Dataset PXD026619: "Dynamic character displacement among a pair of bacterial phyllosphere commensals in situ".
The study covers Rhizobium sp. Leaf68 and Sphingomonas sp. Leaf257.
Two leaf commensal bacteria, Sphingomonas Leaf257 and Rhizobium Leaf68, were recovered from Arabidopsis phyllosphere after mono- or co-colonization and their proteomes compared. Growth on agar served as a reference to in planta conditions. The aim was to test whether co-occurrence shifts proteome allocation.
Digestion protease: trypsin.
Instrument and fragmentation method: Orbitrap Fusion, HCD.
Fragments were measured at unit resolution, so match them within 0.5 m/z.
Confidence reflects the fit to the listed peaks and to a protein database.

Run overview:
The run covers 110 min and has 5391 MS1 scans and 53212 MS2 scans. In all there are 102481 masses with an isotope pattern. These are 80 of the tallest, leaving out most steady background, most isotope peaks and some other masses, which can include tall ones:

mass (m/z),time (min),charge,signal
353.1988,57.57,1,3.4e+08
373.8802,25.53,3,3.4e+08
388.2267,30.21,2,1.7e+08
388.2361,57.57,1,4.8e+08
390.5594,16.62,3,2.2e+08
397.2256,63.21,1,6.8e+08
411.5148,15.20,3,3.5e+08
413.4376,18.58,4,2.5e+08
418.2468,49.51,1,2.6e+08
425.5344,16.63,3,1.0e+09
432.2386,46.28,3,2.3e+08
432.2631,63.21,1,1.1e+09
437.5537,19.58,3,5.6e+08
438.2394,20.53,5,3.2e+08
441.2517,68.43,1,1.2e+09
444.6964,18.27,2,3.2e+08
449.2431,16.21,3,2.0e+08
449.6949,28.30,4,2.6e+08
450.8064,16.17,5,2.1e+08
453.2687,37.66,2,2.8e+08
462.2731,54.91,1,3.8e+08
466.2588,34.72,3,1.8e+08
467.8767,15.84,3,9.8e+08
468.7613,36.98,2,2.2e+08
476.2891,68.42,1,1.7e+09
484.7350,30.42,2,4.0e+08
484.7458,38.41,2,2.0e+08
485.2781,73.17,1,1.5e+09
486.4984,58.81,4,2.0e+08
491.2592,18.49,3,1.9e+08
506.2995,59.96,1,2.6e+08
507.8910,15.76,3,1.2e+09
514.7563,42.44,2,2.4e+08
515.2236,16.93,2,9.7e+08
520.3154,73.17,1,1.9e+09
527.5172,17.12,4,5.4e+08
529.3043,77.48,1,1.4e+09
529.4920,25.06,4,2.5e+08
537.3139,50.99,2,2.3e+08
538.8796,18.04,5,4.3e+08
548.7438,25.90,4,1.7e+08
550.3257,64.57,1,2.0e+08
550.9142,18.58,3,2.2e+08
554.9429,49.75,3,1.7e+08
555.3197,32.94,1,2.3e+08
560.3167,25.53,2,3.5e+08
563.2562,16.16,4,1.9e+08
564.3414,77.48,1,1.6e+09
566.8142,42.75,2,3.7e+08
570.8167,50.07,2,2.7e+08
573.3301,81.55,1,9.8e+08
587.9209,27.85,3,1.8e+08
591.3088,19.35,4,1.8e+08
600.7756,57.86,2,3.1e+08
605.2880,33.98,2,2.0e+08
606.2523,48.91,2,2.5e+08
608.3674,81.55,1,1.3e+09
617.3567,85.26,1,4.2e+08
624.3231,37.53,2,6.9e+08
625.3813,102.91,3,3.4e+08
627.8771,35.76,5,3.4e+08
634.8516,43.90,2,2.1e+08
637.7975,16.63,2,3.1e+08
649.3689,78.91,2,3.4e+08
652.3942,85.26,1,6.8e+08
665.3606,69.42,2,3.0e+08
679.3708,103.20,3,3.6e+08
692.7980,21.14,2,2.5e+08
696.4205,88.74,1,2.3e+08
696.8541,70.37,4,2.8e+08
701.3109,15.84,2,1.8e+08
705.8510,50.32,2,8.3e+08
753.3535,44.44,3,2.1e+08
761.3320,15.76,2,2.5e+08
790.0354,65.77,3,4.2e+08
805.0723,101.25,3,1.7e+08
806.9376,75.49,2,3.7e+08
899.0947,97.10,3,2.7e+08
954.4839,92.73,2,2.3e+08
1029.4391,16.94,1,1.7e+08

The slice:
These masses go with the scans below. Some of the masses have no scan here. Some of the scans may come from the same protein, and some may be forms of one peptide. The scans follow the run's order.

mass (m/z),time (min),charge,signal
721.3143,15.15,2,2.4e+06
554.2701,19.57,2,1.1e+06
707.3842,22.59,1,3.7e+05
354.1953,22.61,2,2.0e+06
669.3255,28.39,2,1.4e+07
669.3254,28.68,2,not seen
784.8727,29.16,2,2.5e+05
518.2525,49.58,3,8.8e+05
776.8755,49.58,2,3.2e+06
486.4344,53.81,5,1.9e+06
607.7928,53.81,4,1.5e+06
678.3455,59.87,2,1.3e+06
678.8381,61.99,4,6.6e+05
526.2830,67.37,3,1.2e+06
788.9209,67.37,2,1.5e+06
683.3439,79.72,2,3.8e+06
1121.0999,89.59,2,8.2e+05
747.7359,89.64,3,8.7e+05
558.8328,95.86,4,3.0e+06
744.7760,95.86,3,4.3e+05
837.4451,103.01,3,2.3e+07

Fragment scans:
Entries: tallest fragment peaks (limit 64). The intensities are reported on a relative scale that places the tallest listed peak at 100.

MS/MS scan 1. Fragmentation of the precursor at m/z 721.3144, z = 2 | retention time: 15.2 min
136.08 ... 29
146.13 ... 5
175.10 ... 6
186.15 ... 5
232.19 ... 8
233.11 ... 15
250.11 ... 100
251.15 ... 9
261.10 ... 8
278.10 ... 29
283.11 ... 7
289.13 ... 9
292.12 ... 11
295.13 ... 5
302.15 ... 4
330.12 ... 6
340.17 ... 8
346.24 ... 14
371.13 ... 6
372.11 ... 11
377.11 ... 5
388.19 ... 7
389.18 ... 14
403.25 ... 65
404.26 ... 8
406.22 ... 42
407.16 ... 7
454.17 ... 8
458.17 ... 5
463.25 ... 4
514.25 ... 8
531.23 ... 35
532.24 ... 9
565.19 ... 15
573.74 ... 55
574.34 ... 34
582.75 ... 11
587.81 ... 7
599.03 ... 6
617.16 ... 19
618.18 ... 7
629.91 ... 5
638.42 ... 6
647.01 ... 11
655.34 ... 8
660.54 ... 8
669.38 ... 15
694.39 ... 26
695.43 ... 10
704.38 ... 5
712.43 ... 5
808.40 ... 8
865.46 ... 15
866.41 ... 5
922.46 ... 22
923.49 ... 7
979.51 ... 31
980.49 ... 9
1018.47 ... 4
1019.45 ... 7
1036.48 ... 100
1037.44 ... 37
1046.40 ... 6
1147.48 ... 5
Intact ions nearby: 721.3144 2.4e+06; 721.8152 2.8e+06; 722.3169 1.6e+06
Fragment matches:
y1+ +R: 175.10
y2+ +N: 289.13
y7++: 454.17
y8+ +E: 1036.48
b3+ +FSG: 292.12
b4+ +N: 406.22
b7+ +EC[Carbamidomethyl]I: 808.40
y5-NH3+: 617.16
y8-H2O+: 1018.47
y8-NH3+: 1019.45
b4-H2O+: 388.19
b4-NH3+: 389.18
b8-NH3+: 922.46
prec-H2O++: 712.43
b4+ 13C: 407.16
y5-NH3+ 13C: 618.18
b8-NH3+ 13C: 923.49
y8+ 13C: 1037.44
Peptide candidates:
- FSGNEC[Carbamidomethyl]IMVDNR (high)
Protein: DUF5680 domain-containing protein (GGE66_001539, A0A7W9ZPP8, Rhizobium leguminosarum)

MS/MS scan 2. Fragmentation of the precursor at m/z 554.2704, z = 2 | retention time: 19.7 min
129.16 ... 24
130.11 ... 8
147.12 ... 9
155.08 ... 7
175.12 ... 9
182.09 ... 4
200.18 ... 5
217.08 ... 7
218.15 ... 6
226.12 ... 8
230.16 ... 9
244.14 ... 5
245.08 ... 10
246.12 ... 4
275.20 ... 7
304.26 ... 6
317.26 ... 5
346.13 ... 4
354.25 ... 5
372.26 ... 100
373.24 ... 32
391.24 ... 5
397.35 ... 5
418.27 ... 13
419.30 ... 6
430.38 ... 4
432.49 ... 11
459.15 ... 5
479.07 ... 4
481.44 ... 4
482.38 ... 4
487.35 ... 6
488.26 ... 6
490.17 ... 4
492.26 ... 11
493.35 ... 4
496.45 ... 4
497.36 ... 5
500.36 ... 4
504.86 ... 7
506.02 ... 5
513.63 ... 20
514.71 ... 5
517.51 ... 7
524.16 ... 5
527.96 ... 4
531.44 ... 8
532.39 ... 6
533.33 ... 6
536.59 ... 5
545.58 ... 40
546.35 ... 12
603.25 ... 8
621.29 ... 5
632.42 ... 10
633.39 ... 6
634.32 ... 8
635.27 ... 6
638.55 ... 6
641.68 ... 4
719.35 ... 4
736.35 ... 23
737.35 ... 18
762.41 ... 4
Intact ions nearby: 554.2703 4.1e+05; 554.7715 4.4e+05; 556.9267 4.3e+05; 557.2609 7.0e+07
Fragment matches:
y1+ +K: 147.12
y2+ +A: 218.15
y3+ +G: 275.20
y4+ +P: 372.26
y5+ +D: 487.35
y6+ +F: 634.32
y7+ +K: 762.41
y8++ +T: 432.49
b2+ +DE: 245.08
b3+ +T: 346.13
b5+ +KF: 621.29
b6+ +D: 736.35
y1-H2O+: 129.16
y2-H2O+: 200.18
y4-H2O+: 354.25
b5-H2O+: 603.25
b6-NH3+: 719.35
a2+: 217.08
prec-H2O++: 545.58
y4+ 13C: 373.24
Peptide candidates:
- DETKFDPGAK (very high)
Protein: M2 family metallopeptidase (N4G62_06125, A0ABU5LNV3, Sphingomonas sanguinis)

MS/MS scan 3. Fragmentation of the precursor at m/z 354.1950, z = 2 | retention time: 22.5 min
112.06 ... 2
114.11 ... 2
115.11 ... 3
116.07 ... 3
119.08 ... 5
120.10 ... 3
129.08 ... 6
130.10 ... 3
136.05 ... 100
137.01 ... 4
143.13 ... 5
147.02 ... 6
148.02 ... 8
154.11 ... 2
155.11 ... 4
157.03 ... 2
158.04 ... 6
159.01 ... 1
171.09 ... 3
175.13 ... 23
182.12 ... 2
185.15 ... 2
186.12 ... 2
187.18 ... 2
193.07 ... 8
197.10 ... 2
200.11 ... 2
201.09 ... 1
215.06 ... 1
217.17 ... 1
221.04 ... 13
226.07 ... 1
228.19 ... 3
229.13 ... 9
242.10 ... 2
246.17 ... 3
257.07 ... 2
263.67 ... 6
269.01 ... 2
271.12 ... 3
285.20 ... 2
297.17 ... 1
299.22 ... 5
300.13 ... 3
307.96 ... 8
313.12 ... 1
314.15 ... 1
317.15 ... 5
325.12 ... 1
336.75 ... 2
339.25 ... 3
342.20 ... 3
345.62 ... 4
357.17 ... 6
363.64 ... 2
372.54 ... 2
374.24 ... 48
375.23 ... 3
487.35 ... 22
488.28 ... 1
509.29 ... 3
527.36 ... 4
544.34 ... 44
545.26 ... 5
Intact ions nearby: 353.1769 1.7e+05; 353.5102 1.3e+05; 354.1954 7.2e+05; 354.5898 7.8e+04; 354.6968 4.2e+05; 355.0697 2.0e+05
Fragment matches:
y1+ +R: 175.13
y2+ +A: 246.17
y4+ +GA: 374.24
y5+ +L: 487.35
y6+ +G: 544.34
b2+ +YG: 221.04
y2-H2O+: 228.19
y2-NH3+: 229.13
y3-H2O+: 299.22
y4-NH3+: 357.17
y6-NH3+: 527.36
a2+: 193.07
y4+ 13C: 375.23
y5+ 13C: 488.28
y6+ 13C: 545.26
Peptide candidates:
- YGLGAAR (very high)
Protein: M2 family metallopeptidase (N4G62_06125, A0ABU5LNV3, Sphingomonas sanguinis)

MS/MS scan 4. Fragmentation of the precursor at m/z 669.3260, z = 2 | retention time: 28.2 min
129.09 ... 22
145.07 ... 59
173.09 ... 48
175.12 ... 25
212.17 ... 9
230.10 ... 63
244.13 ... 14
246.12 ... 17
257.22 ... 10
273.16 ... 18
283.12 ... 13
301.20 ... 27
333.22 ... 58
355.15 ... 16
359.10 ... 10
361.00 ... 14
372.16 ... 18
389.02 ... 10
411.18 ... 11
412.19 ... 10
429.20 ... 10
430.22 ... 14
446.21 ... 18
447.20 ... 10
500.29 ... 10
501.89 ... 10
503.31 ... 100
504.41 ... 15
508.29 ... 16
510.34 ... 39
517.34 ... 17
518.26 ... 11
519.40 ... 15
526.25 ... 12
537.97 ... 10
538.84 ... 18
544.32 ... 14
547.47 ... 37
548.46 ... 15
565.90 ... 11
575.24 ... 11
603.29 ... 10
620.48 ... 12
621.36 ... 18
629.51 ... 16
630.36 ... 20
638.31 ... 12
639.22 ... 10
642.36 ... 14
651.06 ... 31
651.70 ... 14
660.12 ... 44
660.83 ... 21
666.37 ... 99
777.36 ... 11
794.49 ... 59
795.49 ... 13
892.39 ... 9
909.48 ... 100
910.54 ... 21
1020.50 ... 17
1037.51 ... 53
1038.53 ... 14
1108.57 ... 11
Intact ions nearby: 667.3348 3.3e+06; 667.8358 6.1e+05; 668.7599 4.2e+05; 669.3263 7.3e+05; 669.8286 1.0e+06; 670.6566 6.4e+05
Fragment matches:
y1+ +R: 175.12
y2+ +A: 246.12
y3+ +S: 333.22
y4+ +L: 446.21
y5+ +G: 503.31
y6+ +Y: 666.37
y7+ +Q: 794.49
y8+ +D: 909.48
y9+ +Q: 1037.51
y9++: 519.40
y10+ +A: 1108.57
b2+ +TA: 173.09
b3+ +G: 230.10
b4+ +A: 301.20
b5+ +Q: 429.20
b6+ +D: 544.32
b9+ +QYG: 892.39
y7-NH3+: 777.36
y9-NH3+: 1020.50
b3-H2O+: 212.17
b4-H2O+: 283.12
b5-H2O+: 411.18
b6-H2O+: 526.25
a2+: 145.07
a4+: 273.16
prec-H2O++: 660.12
y5+ 13C: 504.41
y7+ 13C: 795.49
y8+ 13C: 910.54
y9+ 13C: 1038.53
Peptide candidates:
- TAGAQDQYGLSAR (very high)
Protein: Glucan biosynthesis protein (N4G62_16915, A0ABU5LUW4, Sphingomonas sanguinis)

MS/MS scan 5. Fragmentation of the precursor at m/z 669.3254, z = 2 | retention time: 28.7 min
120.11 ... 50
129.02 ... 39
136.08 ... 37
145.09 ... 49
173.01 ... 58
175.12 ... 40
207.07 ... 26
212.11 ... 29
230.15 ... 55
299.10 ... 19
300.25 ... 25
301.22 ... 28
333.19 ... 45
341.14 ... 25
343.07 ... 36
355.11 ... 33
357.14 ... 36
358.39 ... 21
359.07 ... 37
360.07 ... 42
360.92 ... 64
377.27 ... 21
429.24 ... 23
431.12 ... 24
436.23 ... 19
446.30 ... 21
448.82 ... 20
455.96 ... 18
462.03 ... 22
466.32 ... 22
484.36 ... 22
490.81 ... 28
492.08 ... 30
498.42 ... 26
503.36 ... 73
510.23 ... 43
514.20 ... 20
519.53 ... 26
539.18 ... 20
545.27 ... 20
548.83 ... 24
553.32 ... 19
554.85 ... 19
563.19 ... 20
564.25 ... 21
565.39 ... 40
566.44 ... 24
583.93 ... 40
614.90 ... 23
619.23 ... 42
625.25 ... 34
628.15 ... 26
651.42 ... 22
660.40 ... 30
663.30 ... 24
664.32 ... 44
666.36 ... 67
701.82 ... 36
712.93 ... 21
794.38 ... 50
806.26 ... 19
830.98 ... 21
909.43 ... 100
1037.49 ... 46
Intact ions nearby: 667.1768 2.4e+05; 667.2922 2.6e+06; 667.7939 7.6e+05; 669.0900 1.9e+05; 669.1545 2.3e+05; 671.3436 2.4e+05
The same precursor as scan 4. Recurring here: that scan's y3+, y4+, y5+, y6+, y7+, y8+, y9+ and y9++.
Fragment matches:
y1+ +R: 175.12
y3+ +SA: 333.19
y4+ +L: 446.30
y5+ +G: 503.36
y6+ +Y: 666.36
y7+ +Q: 794.38
y8+ +D: 909.43
y9+ +Q: 1037.49
y9++: 519.53
y10++ +A: 554.85
b2+ +TA: 173.01
b3+ +G: 230.15
b4+ +A: 301.22
b5+ +Q: 429.24
b3-H2O+: 212.11
a2+: 145.09
prec-H2O++: 660.40
imm. Y: 136.08
Peptide candidates:
- TAGAQDQYGLSAR (very high)
Protein: Glucan biosynthesis protein (N4G62_16915, A0ABU5LUW4, Sphingomonas sanguinis)

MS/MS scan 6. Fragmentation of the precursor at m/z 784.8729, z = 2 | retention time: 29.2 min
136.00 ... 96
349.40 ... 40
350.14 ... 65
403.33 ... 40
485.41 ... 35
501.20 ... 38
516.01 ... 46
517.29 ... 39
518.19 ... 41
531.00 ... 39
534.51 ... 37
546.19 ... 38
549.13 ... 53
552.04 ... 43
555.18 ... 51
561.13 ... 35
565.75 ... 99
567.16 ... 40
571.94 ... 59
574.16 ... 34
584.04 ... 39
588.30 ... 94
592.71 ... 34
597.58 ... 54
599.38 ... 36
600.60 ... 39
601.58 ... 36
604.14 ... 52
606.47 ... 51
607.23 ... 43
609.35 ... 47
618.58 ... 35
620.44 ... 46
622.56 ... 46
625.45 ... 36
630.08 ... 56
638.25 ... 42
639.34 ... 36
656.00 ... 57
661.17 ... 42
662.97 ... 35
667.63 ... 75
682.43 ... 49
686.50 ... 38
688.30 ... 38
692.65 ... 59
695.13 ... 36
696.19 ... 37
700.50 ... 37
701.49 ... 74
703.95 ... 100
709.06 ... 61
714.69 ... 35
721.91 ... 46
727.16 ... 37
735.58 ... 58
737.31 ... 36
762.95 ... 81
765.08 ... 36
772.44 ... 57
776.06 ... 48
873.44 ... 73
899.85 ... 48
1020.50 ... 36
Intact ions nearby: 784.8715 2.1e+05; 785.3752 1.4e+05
Fragment matches:
y4+: 403.33
y5+ +N: 517.29
y6+ +A: 588.30
y7+ +L: 701.49
y8+ +A: 772.44
y9+ +T: 873.44
y10+ +M[Oxidation]: 1020.50
b3+ +ADY: 350.14
b6+ +AQM[Oxidation]: 696.19
prec-H2O++: 776.06
imm. Y: 136.00
Peptide candidates:
- ADYAQM[Oxidation]TALANQGAK (very high)
Protein: M2 family metallopeptidase (N4G62_06125, A0ABU5LNV3, Sphingomonas sanguinis)

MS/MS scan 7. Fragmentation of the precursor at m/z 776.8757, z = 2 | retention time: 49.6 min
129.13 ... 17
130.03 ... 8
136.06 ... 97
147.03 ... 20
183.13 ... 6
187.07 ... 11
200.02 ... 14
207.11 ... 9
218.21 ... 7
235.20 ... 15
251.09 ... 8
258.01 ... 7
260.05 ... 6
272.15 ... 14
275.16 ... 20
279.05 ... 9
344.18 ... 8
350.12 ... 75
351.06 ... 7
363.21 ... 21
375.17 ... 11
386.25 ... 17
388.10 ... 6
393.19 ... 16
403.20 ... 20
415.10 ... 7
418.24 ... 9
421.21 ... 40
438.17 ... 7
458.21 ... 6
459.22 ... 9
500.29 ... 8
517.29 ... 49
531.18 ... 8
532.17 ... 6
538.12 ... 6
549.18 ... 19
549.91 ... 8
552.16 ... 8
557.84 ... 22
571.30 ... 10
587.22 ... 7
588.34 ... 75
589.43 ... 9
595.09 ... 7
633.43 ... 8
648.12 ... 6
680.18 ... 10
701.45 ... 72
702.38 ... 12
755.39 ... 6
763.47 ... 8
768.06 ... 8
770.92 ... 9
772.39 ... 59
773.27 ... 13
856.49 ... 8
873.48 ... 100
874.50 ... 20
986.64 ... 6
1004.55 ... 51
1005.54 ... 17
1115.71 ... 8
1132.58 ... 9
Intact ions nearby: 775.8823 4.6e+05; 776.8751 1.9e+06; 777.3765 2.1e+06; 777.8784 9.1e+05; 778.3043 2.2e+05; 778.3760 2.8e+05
Relative to scan 6, the neutral mass is about 15.99 Da lighter. Recurring here: scan 6's b3+, y5+, y6+, y7+, y8+ and y9+. Moved by the same mass: scan 6's b6+ to 680.18, y10+ to 1004.55.
Fragment matches:
y1+ +K: 147.03
y2+ +A: 218.21
y3+ +G: 275.16
y5+ +NQ: 517.29
y6+ +A: 588.34
y7+ +L: 701.45
y8+ +A: 772.39
y9+ +T: 873.48
y10+ +M: 1004.55
y11+ +Q: 1132.58
b2+ +AD: 187.07
b3+ +Y: 350.12
b4+ +A: 421.21
b5+ +Q: 549.18
b6+ +M: 680.18
y1-H2O+: 129.13
y4-NH3+: 386.25
y5-NH3+: 500.29
y6-NH3+: 571.30
y8-NH3+: 755.39
y9-NH3+: 856.49
y10-H2O+: 986.64
y11-H2O++: 557.84
b5-H2O+: 531.18
a4+: 393.19
y4+ or b4-H2O+: 403.20
prec-H2O++: 768.06
imm. Y: 136.06
b3+ 13C: 351.06
y6+ 13C: 589.43
y7+ 13C: 702.38
y8+ 13C: 773.27
y9+ 13C: 874.50
y10+ 13C: 1005.54
Peptide candidates:
- ADYAQMTALANQGAK (very high)
Protein: M2 family metallopeptidase (N4G62_06125, A0ABU5LNV3, Sphingomonas sanguinis)

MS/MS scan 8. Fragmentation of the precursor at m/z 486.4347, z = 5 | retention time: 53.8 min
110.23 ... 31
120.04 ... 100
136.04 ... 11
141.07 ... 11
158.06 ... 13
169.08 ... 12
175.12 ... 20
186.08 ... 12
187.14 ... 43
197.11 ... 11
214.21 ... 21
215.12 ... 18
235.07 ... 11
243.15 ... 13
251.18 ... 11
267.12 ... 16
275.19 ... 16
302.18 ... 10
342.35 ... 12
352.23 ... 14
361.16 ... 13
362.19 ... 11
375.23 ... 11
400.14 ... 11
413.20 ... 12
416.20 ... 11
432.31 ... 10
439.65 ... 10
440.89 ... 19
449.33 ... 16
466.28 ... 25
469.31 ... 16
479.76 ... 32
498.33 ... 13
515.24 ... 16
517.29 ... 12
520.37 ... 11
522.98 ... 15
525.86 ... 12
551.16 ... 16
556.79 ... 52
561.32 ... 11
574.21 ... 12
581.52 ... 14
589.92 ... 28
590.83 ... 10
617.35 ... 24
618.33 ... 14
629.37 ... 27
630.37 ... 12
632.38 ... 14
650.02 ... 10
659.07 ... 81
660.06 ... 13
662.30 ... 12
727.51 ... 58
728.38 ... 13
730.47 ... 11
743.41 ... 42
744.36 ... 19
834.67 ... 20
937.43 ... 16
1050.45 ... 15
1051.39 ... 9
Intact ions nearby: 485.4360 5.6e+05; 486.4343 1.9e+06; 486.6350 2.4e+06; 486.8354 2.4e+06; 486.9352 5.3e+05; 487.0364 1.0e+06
Fragment matches:
y1+ +R: 175.12
y3+ +YQ: 466.28
y4+ +Y: 629.37
y5+ +N: 743.41
y6++ +H: 440.89
y7+ +G: 937.43
y7++: 469.31
y8+ +L: 1050.45
y8++: 525.86
y10++ +HE: 659.07
y11++ +H: 727.51
b2+ +VN: 214.21
b4+ +AD: 400.14
b5+ +D: 515.24
b6+ +F: 662.30
b2-NH3+: 197.11
a2+: 186.08
b10++ or y13+++: 556.79
y13++ or b15-H2O++: 834.67
imm. H: 110.23
imm. F: 120.04
imm. Y: 136.04
y4+ 13C: 630.37
y8+ 13C: 1051.39
Peptide candidates:
- VNADDFVTIHHELGHNYYQR (very high)
Protein: M2 family metallopeptidase (N4G62_06125, A0ABU5LNV3, Sphingomonas sanguinis)

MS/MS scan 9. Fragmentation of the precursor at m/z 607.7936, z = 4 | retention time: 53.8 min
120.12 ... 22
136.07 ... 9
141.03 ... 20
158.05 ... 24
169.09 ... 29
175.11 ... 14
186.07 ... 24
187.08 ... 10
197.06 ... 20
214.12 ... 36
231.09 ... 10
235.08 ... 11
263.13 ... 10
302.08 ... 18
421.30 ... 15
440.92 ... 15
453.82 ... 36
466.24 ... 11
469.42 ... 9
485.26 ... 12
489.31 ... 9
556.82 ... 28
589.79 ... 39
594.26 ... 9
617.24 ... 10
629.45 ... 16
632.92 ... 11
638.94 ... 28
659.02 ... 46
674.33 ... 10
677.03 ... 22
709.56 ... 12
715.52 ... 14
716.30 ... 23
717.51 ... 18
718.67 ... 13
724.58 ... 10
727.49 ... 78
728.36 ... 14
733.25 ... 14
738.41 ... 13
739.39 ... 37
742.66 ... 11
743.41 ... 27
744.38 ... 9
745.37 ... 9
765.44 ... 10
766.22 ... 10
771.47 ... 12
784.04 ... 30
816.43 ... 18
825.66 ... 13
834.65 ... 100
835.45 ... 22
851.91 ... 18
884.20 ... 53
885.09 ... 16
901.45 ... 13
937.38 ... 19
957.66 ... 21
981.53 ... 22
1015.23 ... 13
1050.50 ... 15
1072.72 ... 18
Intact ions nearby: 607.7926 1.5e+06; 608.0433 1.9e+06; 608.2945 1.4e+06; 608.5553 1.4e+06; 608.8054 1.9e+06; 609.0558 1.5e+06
Same neutral mass as scan 8, at another charge and at about the same time. Recurring here: that scan's y4+, y5+, y6++, y7+, y7++, y8+, y10++ and y11++.
Fragment matches:
y1+ +R: 175.11
y3+ +YQ: 466.24
y4+ +Y: 629.45
y5+ +N: 743.41
y6++ +H: 440.92
y7+ +G: 937.38
y7++: 469.42
y8+ +L: 1050.50
y10++ +HE: 659.02
y11++ +H: 727.49
y12++ +I: 784.04
y13++ +T: 834.65
y14++ +V: 884.20
y14+++: 589.79
y15++ +F: 957.66
y15+++: 638.94
y16++ +D: 1015.23
y17++ +D: 1072.72
y17+++: 715.52
y18+++ +A: 739.39
b2+ +VN: 214.12
y1-NH3+: 158.05
b2-NH3+: 197.06
a2+: 186.07
b10++ or y13+++: 556.82
imm. F: 120.12
imm. Y: 136.07
y5+ 13C: 744.38
Peptide candidates:
- VNADDFVTIHHELGHNYYQR (very high)
Protein: M2 family metallopeptidase (N4G62_06125, A0ABU5LNV3, Sphingomonas sanguinis)

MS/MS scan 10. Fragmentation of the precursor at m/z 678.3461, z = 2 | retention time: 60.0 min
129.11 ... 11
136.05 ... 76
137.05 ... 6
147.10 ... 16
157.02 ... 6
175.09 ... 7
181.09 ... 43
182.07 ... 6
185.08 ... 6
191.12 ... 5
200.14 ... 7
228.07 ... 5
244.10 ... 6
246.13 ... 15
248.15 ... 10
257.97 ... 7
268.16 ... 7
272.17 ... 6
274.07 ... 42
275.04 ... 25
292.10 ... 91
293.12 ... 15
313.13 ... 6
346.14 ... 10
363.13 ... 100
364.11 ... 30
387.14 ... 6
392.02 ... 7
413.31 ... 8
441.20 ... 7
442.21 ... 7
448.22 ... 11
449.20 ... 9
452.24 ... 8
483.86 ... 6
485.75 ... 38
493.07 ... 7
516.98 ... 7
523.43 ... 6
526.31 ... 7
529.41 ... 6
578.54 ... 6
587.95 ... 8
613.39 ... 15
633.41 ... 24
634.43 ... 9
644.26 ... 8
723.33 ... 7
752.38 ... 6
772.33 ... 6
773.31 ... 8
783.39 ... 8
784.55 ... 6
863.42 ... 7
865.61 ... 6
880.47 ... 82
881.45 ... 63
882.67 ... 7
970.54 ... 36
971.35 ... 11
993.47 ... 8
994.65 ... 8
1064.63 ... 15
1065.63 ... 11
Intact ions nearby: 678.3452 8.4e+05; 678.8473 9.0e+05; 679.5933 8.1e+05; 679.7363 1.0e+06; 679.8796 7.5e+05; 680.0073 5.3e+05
Fragment matches:
y1+ +K: 147.10
y2+ +T: 248.15
y4+ +YD: 526.31
y5+ +S: 613.39
y7+ +GL: 783.39
y8+ +P: 880.47
y10+ +AL: 1064.63
b2+ +YQ: 292.10
y1-H2O+: 129.11
y8-NH3+: 863.42
b2-H2O+: 274.07
a4+: 448.22
b3-NH3+ or y3-NH3+: 346.14
y3+ or b3+: 363.13
y9+ or b9+: 993.47
y10+ 13C: 1065.63
Peptide candidates:
- YQALPGLSYDTK (very high)
Protein: M2 family metallopeptidase (N4G62_06125, A0ABU5LNV3, Sphingomonas sanguinis)

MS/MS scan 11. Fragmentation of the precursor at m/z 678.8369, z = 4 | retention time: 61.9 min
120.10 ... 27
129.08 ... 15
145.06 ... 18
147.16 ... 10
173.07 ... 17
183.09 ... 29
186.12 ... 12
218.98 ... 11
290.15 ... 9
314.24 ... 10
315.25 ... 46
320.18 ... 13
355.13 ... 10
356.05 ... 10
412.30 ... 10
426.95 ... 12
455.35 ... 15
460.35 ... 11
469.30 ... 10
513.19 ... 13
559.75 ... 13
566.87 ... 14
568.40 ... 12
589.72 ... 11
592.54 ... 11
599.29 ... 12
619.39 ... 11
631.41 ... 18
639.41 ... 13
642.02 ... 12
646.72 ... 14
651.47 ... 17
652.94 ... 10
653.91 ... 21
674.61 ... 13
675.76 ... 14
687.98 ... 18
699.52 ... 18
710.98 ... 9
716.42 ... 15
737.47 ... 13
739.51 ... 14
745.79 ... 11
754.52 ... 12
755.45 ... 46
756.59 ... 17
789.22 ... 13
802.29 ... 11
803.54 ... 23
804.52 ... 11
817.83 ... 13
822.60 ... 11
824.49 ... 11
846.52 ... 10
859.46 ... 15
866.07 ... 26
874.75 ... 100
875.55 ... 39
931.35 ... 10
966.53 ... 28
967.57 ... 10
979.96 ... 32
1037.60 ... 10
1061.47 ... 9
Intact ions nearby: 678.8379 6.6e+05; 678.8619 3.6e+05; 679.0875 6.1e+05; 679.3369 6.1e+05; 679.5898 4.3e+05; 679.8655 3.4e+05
Fragment matches:
y1+ +K: 147.16
y3+ +PA: 315.25
y7+: 802.29
y8+ +G: 859.46
y10+ +AM: 1061.47
y13++ +IEA: 687.98
y14++ +D: 745.79
y15++ +S: 789.22
y17++ +N[Deamidated]G: 874.75
y18++ +I: 931.35
y19++ +P: 979.96
y19+++: 653.91
b2+ +GK: 186.12
b5+ +GVL: 455.35
b8+ +NGQ: 754.52
y4-H2O+: 412.30
y5-H2O+: 568.40
b8-NH3+: 737.47
prec-H2O++++: 674.61
Peptide candidates:
- GKGVLNGQPIN[Deamidated]GSDIEAAMGSERDPAK (very low)
- GKGVLN[Deamidated]GQPINGSDIEAAMGSERDPAK (very low)
Positional isomers that this scan does not fully resolve.
Protein: M2 family metallopeptidase (N4G62_06125, A0ABU5LNV3, Sphingomonas sanguinis), if the peptide is right

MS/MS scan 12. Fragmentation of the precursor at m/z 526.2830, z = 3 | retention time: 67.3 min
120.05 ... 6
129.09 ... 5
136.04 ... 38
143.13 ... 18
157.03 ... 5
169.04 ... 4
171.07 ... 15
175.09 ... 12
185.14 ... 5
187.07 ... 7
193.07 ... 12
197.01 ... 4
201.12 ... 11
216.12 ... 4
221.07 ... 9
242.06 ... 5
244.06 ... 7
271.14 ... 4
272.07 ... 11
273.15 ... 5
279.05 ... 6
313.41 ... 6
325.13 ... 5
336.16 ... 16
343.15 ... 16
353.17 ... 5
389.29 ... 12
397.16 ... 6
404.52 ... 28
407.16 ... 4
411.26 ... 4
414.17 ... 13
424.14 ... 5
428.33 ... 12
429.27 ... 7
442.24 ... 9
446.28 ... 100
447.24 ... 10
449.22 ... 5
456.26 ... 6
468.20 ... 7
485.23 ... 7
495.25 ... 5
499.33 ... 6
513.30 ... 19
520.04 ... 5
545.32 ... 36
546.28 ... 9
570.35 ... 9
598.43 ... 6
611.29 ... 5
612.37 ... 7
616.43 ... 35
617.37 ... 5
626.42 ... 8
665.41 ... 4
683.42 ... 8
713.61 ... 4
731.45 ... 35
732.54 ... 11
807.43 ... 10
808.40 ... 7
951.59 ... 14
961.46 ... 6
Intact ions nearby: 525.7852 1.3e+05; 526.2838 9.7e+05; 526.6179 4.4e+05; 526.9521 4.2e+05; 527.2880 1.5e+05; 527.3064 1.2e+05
Fragment matches:
y1+ +R: 175.09
y3+ +TI: 389.29
y4+ +G: 446.28
y5+ +V: 545.32
y6+ +A: 616.43
y7+ +D: 731.45
y9+ +GY: 951.59
b2+ +VA: 171.07
b5+ +AAE: 442.24
b6+ +A: 513.30
b7+ +I: 626.42
b8+ +G: 683.42
b10+ +YD: 961.46
y4-H2O+: 428.33
b6-H2O+: 495.25
b8-H2O+: 665.41
a2+: 143.13
imm. Y: 136.04
y4+ 13C: 447.24
y5+ 13C: 546.28
y6+ 13C: 617.37
y7+ 13C: 732.54
Peptide candidates:
- VAAAEAIGYDAVGTIR (very high)
Protein: Glucan biosynthesis protein (N4G62_16915, A0ABU5LUW4, Sphingomonas sanguinis)

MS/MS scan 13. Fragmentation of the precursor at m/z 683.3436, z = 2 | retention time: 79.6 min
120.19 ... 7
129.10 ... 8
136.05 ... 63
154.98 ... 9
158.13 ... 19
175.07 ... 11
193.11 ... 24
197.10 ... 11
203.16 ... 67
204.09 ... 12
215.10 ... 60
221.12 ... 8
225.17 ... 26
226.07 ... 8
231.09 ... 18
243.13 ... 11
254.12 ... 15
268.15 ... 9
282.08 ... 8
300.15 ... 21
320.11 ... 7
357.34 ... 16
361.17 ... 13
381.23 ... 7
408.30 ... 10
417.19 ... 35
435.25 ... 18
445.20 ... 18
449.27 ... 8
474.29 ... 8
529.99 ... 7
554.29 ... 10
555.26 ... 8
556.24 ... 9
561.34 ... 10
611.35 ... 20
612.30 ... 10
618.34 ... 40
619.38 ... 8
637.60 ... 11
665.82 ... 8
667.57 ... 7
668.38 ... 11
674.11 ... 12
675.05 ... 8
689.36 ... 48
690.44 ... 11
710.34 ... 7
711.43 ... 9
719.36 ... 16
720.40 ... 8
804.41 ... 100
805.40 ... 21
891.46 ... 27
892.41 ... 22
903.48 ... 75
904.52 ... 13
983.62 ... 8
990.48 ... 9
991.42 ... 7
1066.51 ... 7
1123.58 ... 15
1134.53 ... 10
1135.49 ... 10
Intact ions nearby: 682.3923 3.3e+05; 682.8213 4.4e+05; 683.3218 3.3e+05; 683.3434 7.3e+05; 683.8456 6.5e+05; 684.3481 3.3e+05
Fragment matches:
y1+ +R: 175.07
y2+ +W: 361.17
y3+ +L: 474.29
y4+ +S: 561.34
y5+ +G: 618.34
y6+ +A: 689.36
y7+ +D: 804.41
y8+ +V: 903.48
y9+ +Y: 1066.51
y10+ +G: 1123.58
b2+ +EL: 243.13
b3+ +G: 300.15
y1-NH3+: 158.13
b2-H2O+: 225.17
b3-H2O+: 282.08
b4-H2O+: 445.20
a2+: 215.10
a4+: 435.25
imm. Y: 136.05
y5+ 13C: 619.38
y6+ 13C: 690.44
y8+ 13C: 904.52
Peptide candidates:
- ELGYVDAGSLWR (very high)
Protein: M2 family metallopeptidase (N4G62_06125, A0ABU5LNV3, Sphingomonas sanguinis)

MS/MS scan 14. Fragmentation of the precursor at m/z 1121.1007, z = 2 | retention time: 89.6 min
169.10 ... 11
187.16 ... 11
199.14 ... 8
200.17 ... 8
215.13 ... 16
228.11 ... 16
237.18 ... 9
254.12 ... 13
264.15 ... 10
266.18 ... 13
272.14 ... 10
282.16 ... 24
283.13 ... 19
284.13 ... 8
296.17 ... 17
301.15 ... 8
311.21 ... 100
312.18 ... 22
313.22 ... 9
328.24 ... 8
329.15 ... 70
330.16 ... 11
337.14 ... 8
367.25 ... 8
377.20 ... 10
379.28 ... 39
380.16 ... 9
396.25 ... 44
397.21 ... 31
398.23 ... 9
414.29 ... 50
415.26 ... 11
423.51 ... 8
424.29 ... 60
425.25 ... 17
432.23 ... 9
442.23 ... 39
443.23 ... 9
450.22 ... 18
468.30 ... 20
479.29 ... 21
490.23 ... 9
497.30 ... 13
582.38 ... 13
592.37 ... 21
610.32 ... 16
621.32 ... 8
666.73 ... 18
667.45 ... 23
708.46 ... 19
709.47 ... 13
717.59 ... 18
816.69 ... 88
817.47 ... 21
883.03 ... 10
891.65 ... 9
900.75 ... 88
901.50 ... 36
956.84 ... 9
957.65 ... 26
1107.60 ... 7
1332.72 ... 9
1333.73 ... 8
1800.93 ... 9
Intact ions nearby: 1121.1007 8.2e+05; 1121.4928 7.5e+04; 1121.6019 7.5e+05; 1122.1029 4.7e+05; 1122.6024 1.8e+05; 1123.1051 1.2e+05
Fragment matches:
y3+ +TTR: 377.20
y4+ +L: 490.23
y5+ +M: 621.32
y6+ +S: 708.46
y10+: 1107.60
y13+ +PGA: 1332.72
y13++: 666.73
y14++ +T: 717.59
y16++ +PT: 816.69
y18++ +PA: 900.75
y19++ +L: 956.84
b3+ +GGI: 228.11
b4+ +T: 329.15
b5+ +L: 442.23
b7+ +PA: 610.32
b4-H2O+: 311.21
b5-H2O+: 424.29
b7-H2O+: 592.37
a3+: 200.17
a4+: 301.15
a5+: 414.29
a7+: 582.38
b10-H2O+ or y18-H2O++: 891.65
b5-H2O+ 13C: 425.25
b5+ 13C: 443.23
y13+ 13C: 1333.73
Peptide candidates:
- GGITLPAPTTPGASAQLSMLTTR (high)
- GGITLPAPTTPGAAAQLSM[Oxidation]LTTR (very low)
Another sequence also explains some of the peaks.
Protein: a variant or close relative of M2 family metallopeptidase (N4G62_06125, A0ABU5LNV3, Sphingomonas sanguinis)

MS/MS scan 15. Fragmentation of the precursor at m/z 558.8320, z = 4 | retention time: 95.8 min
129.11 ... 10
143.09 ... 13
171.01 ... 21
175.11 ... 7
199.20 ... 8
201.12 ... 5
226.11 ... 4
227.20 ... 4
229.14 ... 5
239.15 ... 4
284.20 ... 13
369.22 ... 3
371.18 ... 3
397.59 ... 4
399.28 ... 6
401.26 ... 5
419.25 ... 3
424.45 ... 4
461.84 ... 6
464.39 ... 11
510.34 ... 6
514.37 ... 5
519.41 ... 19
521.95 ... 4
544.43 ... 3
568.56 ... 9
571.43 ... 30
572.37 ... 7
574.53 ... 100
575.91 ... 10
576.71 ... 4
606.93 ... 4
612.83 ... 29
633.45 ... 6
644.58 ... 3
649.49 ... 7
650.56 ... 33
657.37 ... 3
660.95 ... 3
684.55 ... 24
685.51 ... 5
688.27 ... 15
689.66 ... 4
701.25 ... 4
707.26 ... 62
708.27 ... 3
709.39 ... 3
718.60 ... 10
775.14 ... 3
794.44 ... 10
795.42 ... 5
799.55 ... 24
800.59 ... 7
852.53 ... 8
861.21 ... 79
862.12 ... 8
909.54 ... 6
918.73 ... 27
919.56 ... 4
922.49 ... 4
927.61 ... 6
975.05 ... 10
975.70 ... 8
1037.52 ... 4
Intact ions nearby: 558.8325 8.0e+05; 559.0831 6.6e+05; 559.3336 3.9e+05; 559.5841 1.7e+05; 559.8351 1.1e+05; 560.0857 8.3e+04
Fragment matches:
y1+ +R: 175.11
y4+ +LLL: 514.37
y5+ +G: 571.43
y6+ +I: 684.55
y7+ +D: 799.55
y8+ +K: 927.61
y8++: 464.39
y9++ +D: 521.95
y12++ +PSA: 649.49
y16++: 861.21
y16+++: 574.53
y17++ +D: 918.73
y17+++: 612.83
y18++ +L: 975.05
y18+++: 650.56
y19+++ +L: 688.27
y20+++ +G: 707.26
b2+ +IG: 171.01
b3+ +L: 284.20
b15++: 775.14
a2+: 143.09
y5+ 13C: 572.37
y6+ 13C: 685.51
y7+ 13C: 800.59
Peptide candidates:
- IGLLDPARVPSADKDIGLLLR (very high)
Protein: M2 family metallopeptidase (N4G62_06125, A0ABU5LNV3, Sphingomonas sanguinis)

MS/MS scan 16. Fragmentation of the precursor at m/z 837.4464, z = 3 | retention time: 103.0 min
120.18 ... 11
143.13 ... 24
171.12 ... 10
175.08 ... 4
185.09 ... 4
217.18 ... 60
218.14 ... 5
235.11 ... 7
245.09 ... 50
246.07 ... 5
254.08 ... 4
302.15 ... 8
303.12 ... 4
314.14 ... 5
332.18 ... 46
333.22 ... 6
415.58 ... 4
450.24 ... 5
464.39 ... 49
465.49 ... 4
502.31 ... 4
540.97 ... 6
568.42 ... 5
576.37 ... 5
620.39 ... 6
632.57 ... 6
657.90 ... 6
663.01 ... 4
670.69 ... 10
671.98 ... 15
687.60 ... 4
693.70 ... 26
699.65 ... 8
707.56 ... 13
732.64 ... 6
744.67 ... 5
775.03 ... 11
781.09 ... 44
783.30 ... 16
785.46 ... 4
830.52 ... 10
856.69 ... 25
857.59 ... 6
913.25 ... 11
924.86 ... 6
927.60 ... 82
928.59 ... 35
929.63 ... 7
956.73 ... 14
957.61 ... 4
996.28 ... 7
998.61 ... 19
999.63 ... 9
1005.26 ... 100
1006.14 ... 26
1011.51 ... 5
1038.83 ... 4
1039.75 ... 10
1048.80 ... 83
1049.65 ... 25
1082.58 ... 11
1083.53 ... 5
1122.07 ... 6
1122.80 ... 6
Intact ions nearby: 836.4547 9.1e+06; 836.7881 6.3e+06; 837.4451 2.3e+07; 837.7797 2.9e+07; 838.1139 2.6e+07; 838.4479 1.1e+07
Fragment matches:
y1+ +R: 175.08
y4+ +AGF: 450.24
y6+ +GI: 620.39
y8+ +PL: 830.52
y9+ +P: 927.60
y9++: 464.39
y10+ +A: 998.61
y11++ +H: 568.42
y17++: 856.69
y18++ +L: 913.25
y19++ +S: 956.73
y20++ +P: 1005.26
y20+++: 670.69
y21++ +S: 1048.80
y21+++: 699.65
y22++ +F: 1122.07
y23+++ +P: 781.09
b2+ +AV: 171.12
b5+ +PFS: 502.31
y21-H2O++: 1039.75
a2+: 143.13
y21-H2O+++ or y21-NH3+++: 693.70
y16++ or b16-H2O++: 783.30
imm. F: 120.18
y9+ 13C: 928.59
y10+ 13C: 999.63
Peptide candidates:
- AVPFSPSLFSAE[Methyl]AGHAPPLGIAGFR (moderate)
Protein: Glucan biosynthesis protein (N4G62_16915, A0ABU5LUW4, Sphingomonas sanguinis), if the peptide is right

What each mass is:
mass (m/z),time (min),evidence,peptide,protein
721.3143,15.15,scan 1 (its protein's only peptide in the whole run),FSGNEC[Carbamidomethyl]IMVDNR,DUF5680 domain-containing protein (A0A7W9ZPP8) (rests on one peptide)
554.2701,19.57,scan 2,DETKFDPGAK,M2 family metallopeptidase (A0ABU5LNV3)
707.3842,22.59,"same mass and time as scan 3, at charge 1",YGLGAAR,M2 family metallopeptidase (A0ABU5LNV3)
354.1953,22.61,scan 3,YGLGAAR,M2 family metallopeptidase (A0ABU5LNV3)
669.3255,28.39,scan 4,TAGAQDQYGLSAR,Glucan biosynthesis protein (A0ABU5LUW4)
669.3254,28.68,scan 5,TAGAQDQYGLSAR,Glucan biosynthesis protein (A0ABU5LUW4)
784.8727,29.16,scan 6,ADYAQM[Oxidation]TALANQGAK,M2 family metallopeptidase (A0ABU5LNV3)
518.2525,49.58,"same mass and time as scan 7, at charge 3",ADYAQMTALANQGAK,M2 family metallopeptidase (A0ABU5LNV3)
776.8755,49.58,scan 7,ADYAQMTALANQGAK,M2 family metallopeptidase (A0ABU5LNV3)
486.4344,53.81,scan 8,VNADDFVTIHHELGHNYYQR,M2 family metallopeptidase (A0ABU5LNV3)
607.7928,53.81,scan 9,VNADDFVTIHHELGHNYYQR,M2 family metallopeptidase (A0ABU5LNV3)
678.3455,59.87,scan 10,YQALPGLSYDTK,M2 family metallopeptidase (A0ABU5LNV3)
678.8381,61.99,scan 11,GKGVLNGQPIN[Deamidated]GSDIEAAMGSERDPAK (only a guess),"M2 family metallopeptidase (A0ABU5LNV3), if the peptide is right"
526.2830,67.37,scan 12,VAAAEAIGYDAVGTIR,Glucan biosynthesis protein (A0ABU5LUW4)
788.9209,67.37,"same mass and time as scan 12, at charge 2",VAAAEAIGYDAVGTIR,Glucan biosynthesis protein (A0ABU5LUW4)
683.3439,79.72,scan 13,ELGYVDAGSLWR,M2 family metallopeptidase (A0ABU5LNV3)
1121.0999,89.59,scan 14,GGITLPAPTTPGASAQLSMLTTR,a variant or close relative of M2 family metallopeptidase (A0ABU5LNV3)
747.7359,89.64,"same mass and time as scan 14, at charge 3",GGITLPAPTTPGASAQLSMLTTR,a variant or close relative of M2 family metallopeptidase (A0ABU5LNV3)
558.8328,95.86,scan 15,IGLLDPARVPSADKDIGLLLR,M2 family metallopeptidase (A0ABU5LNV3)
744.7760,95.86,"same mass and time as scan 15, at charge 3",IGLLDPARVPSADKDIGLLLR,M2 family metallopeptidase (A0ABU5LNV3)
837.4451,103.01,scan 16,AVPFSPSLFSAE[Methyl]AGHAPPLGIAGFR (uncertain),"Glucan biosynthesis protein (A0ABU5LUW4), if the peptide is right"

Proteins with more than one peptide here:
- Scans 2, 3, 6, 7, 8, 9, 10, 13, 14 and 15: 8 peptides of M2 family metallopeptidase (N4G62_06125, A0ABU5LNV3, Sphingomonas sanguinis) or of its close relatives. Scan 11 may belong here too.
- Scans 4, 5 and 12: 2 peptides of Glucan biosynthesis protein (N4G62_16915, A0ABU5LUW4, Sphingomonas sanguinis). These scans cover residues 66-81 and 162-174 of its 507 residues. Scan 16 may belong here too.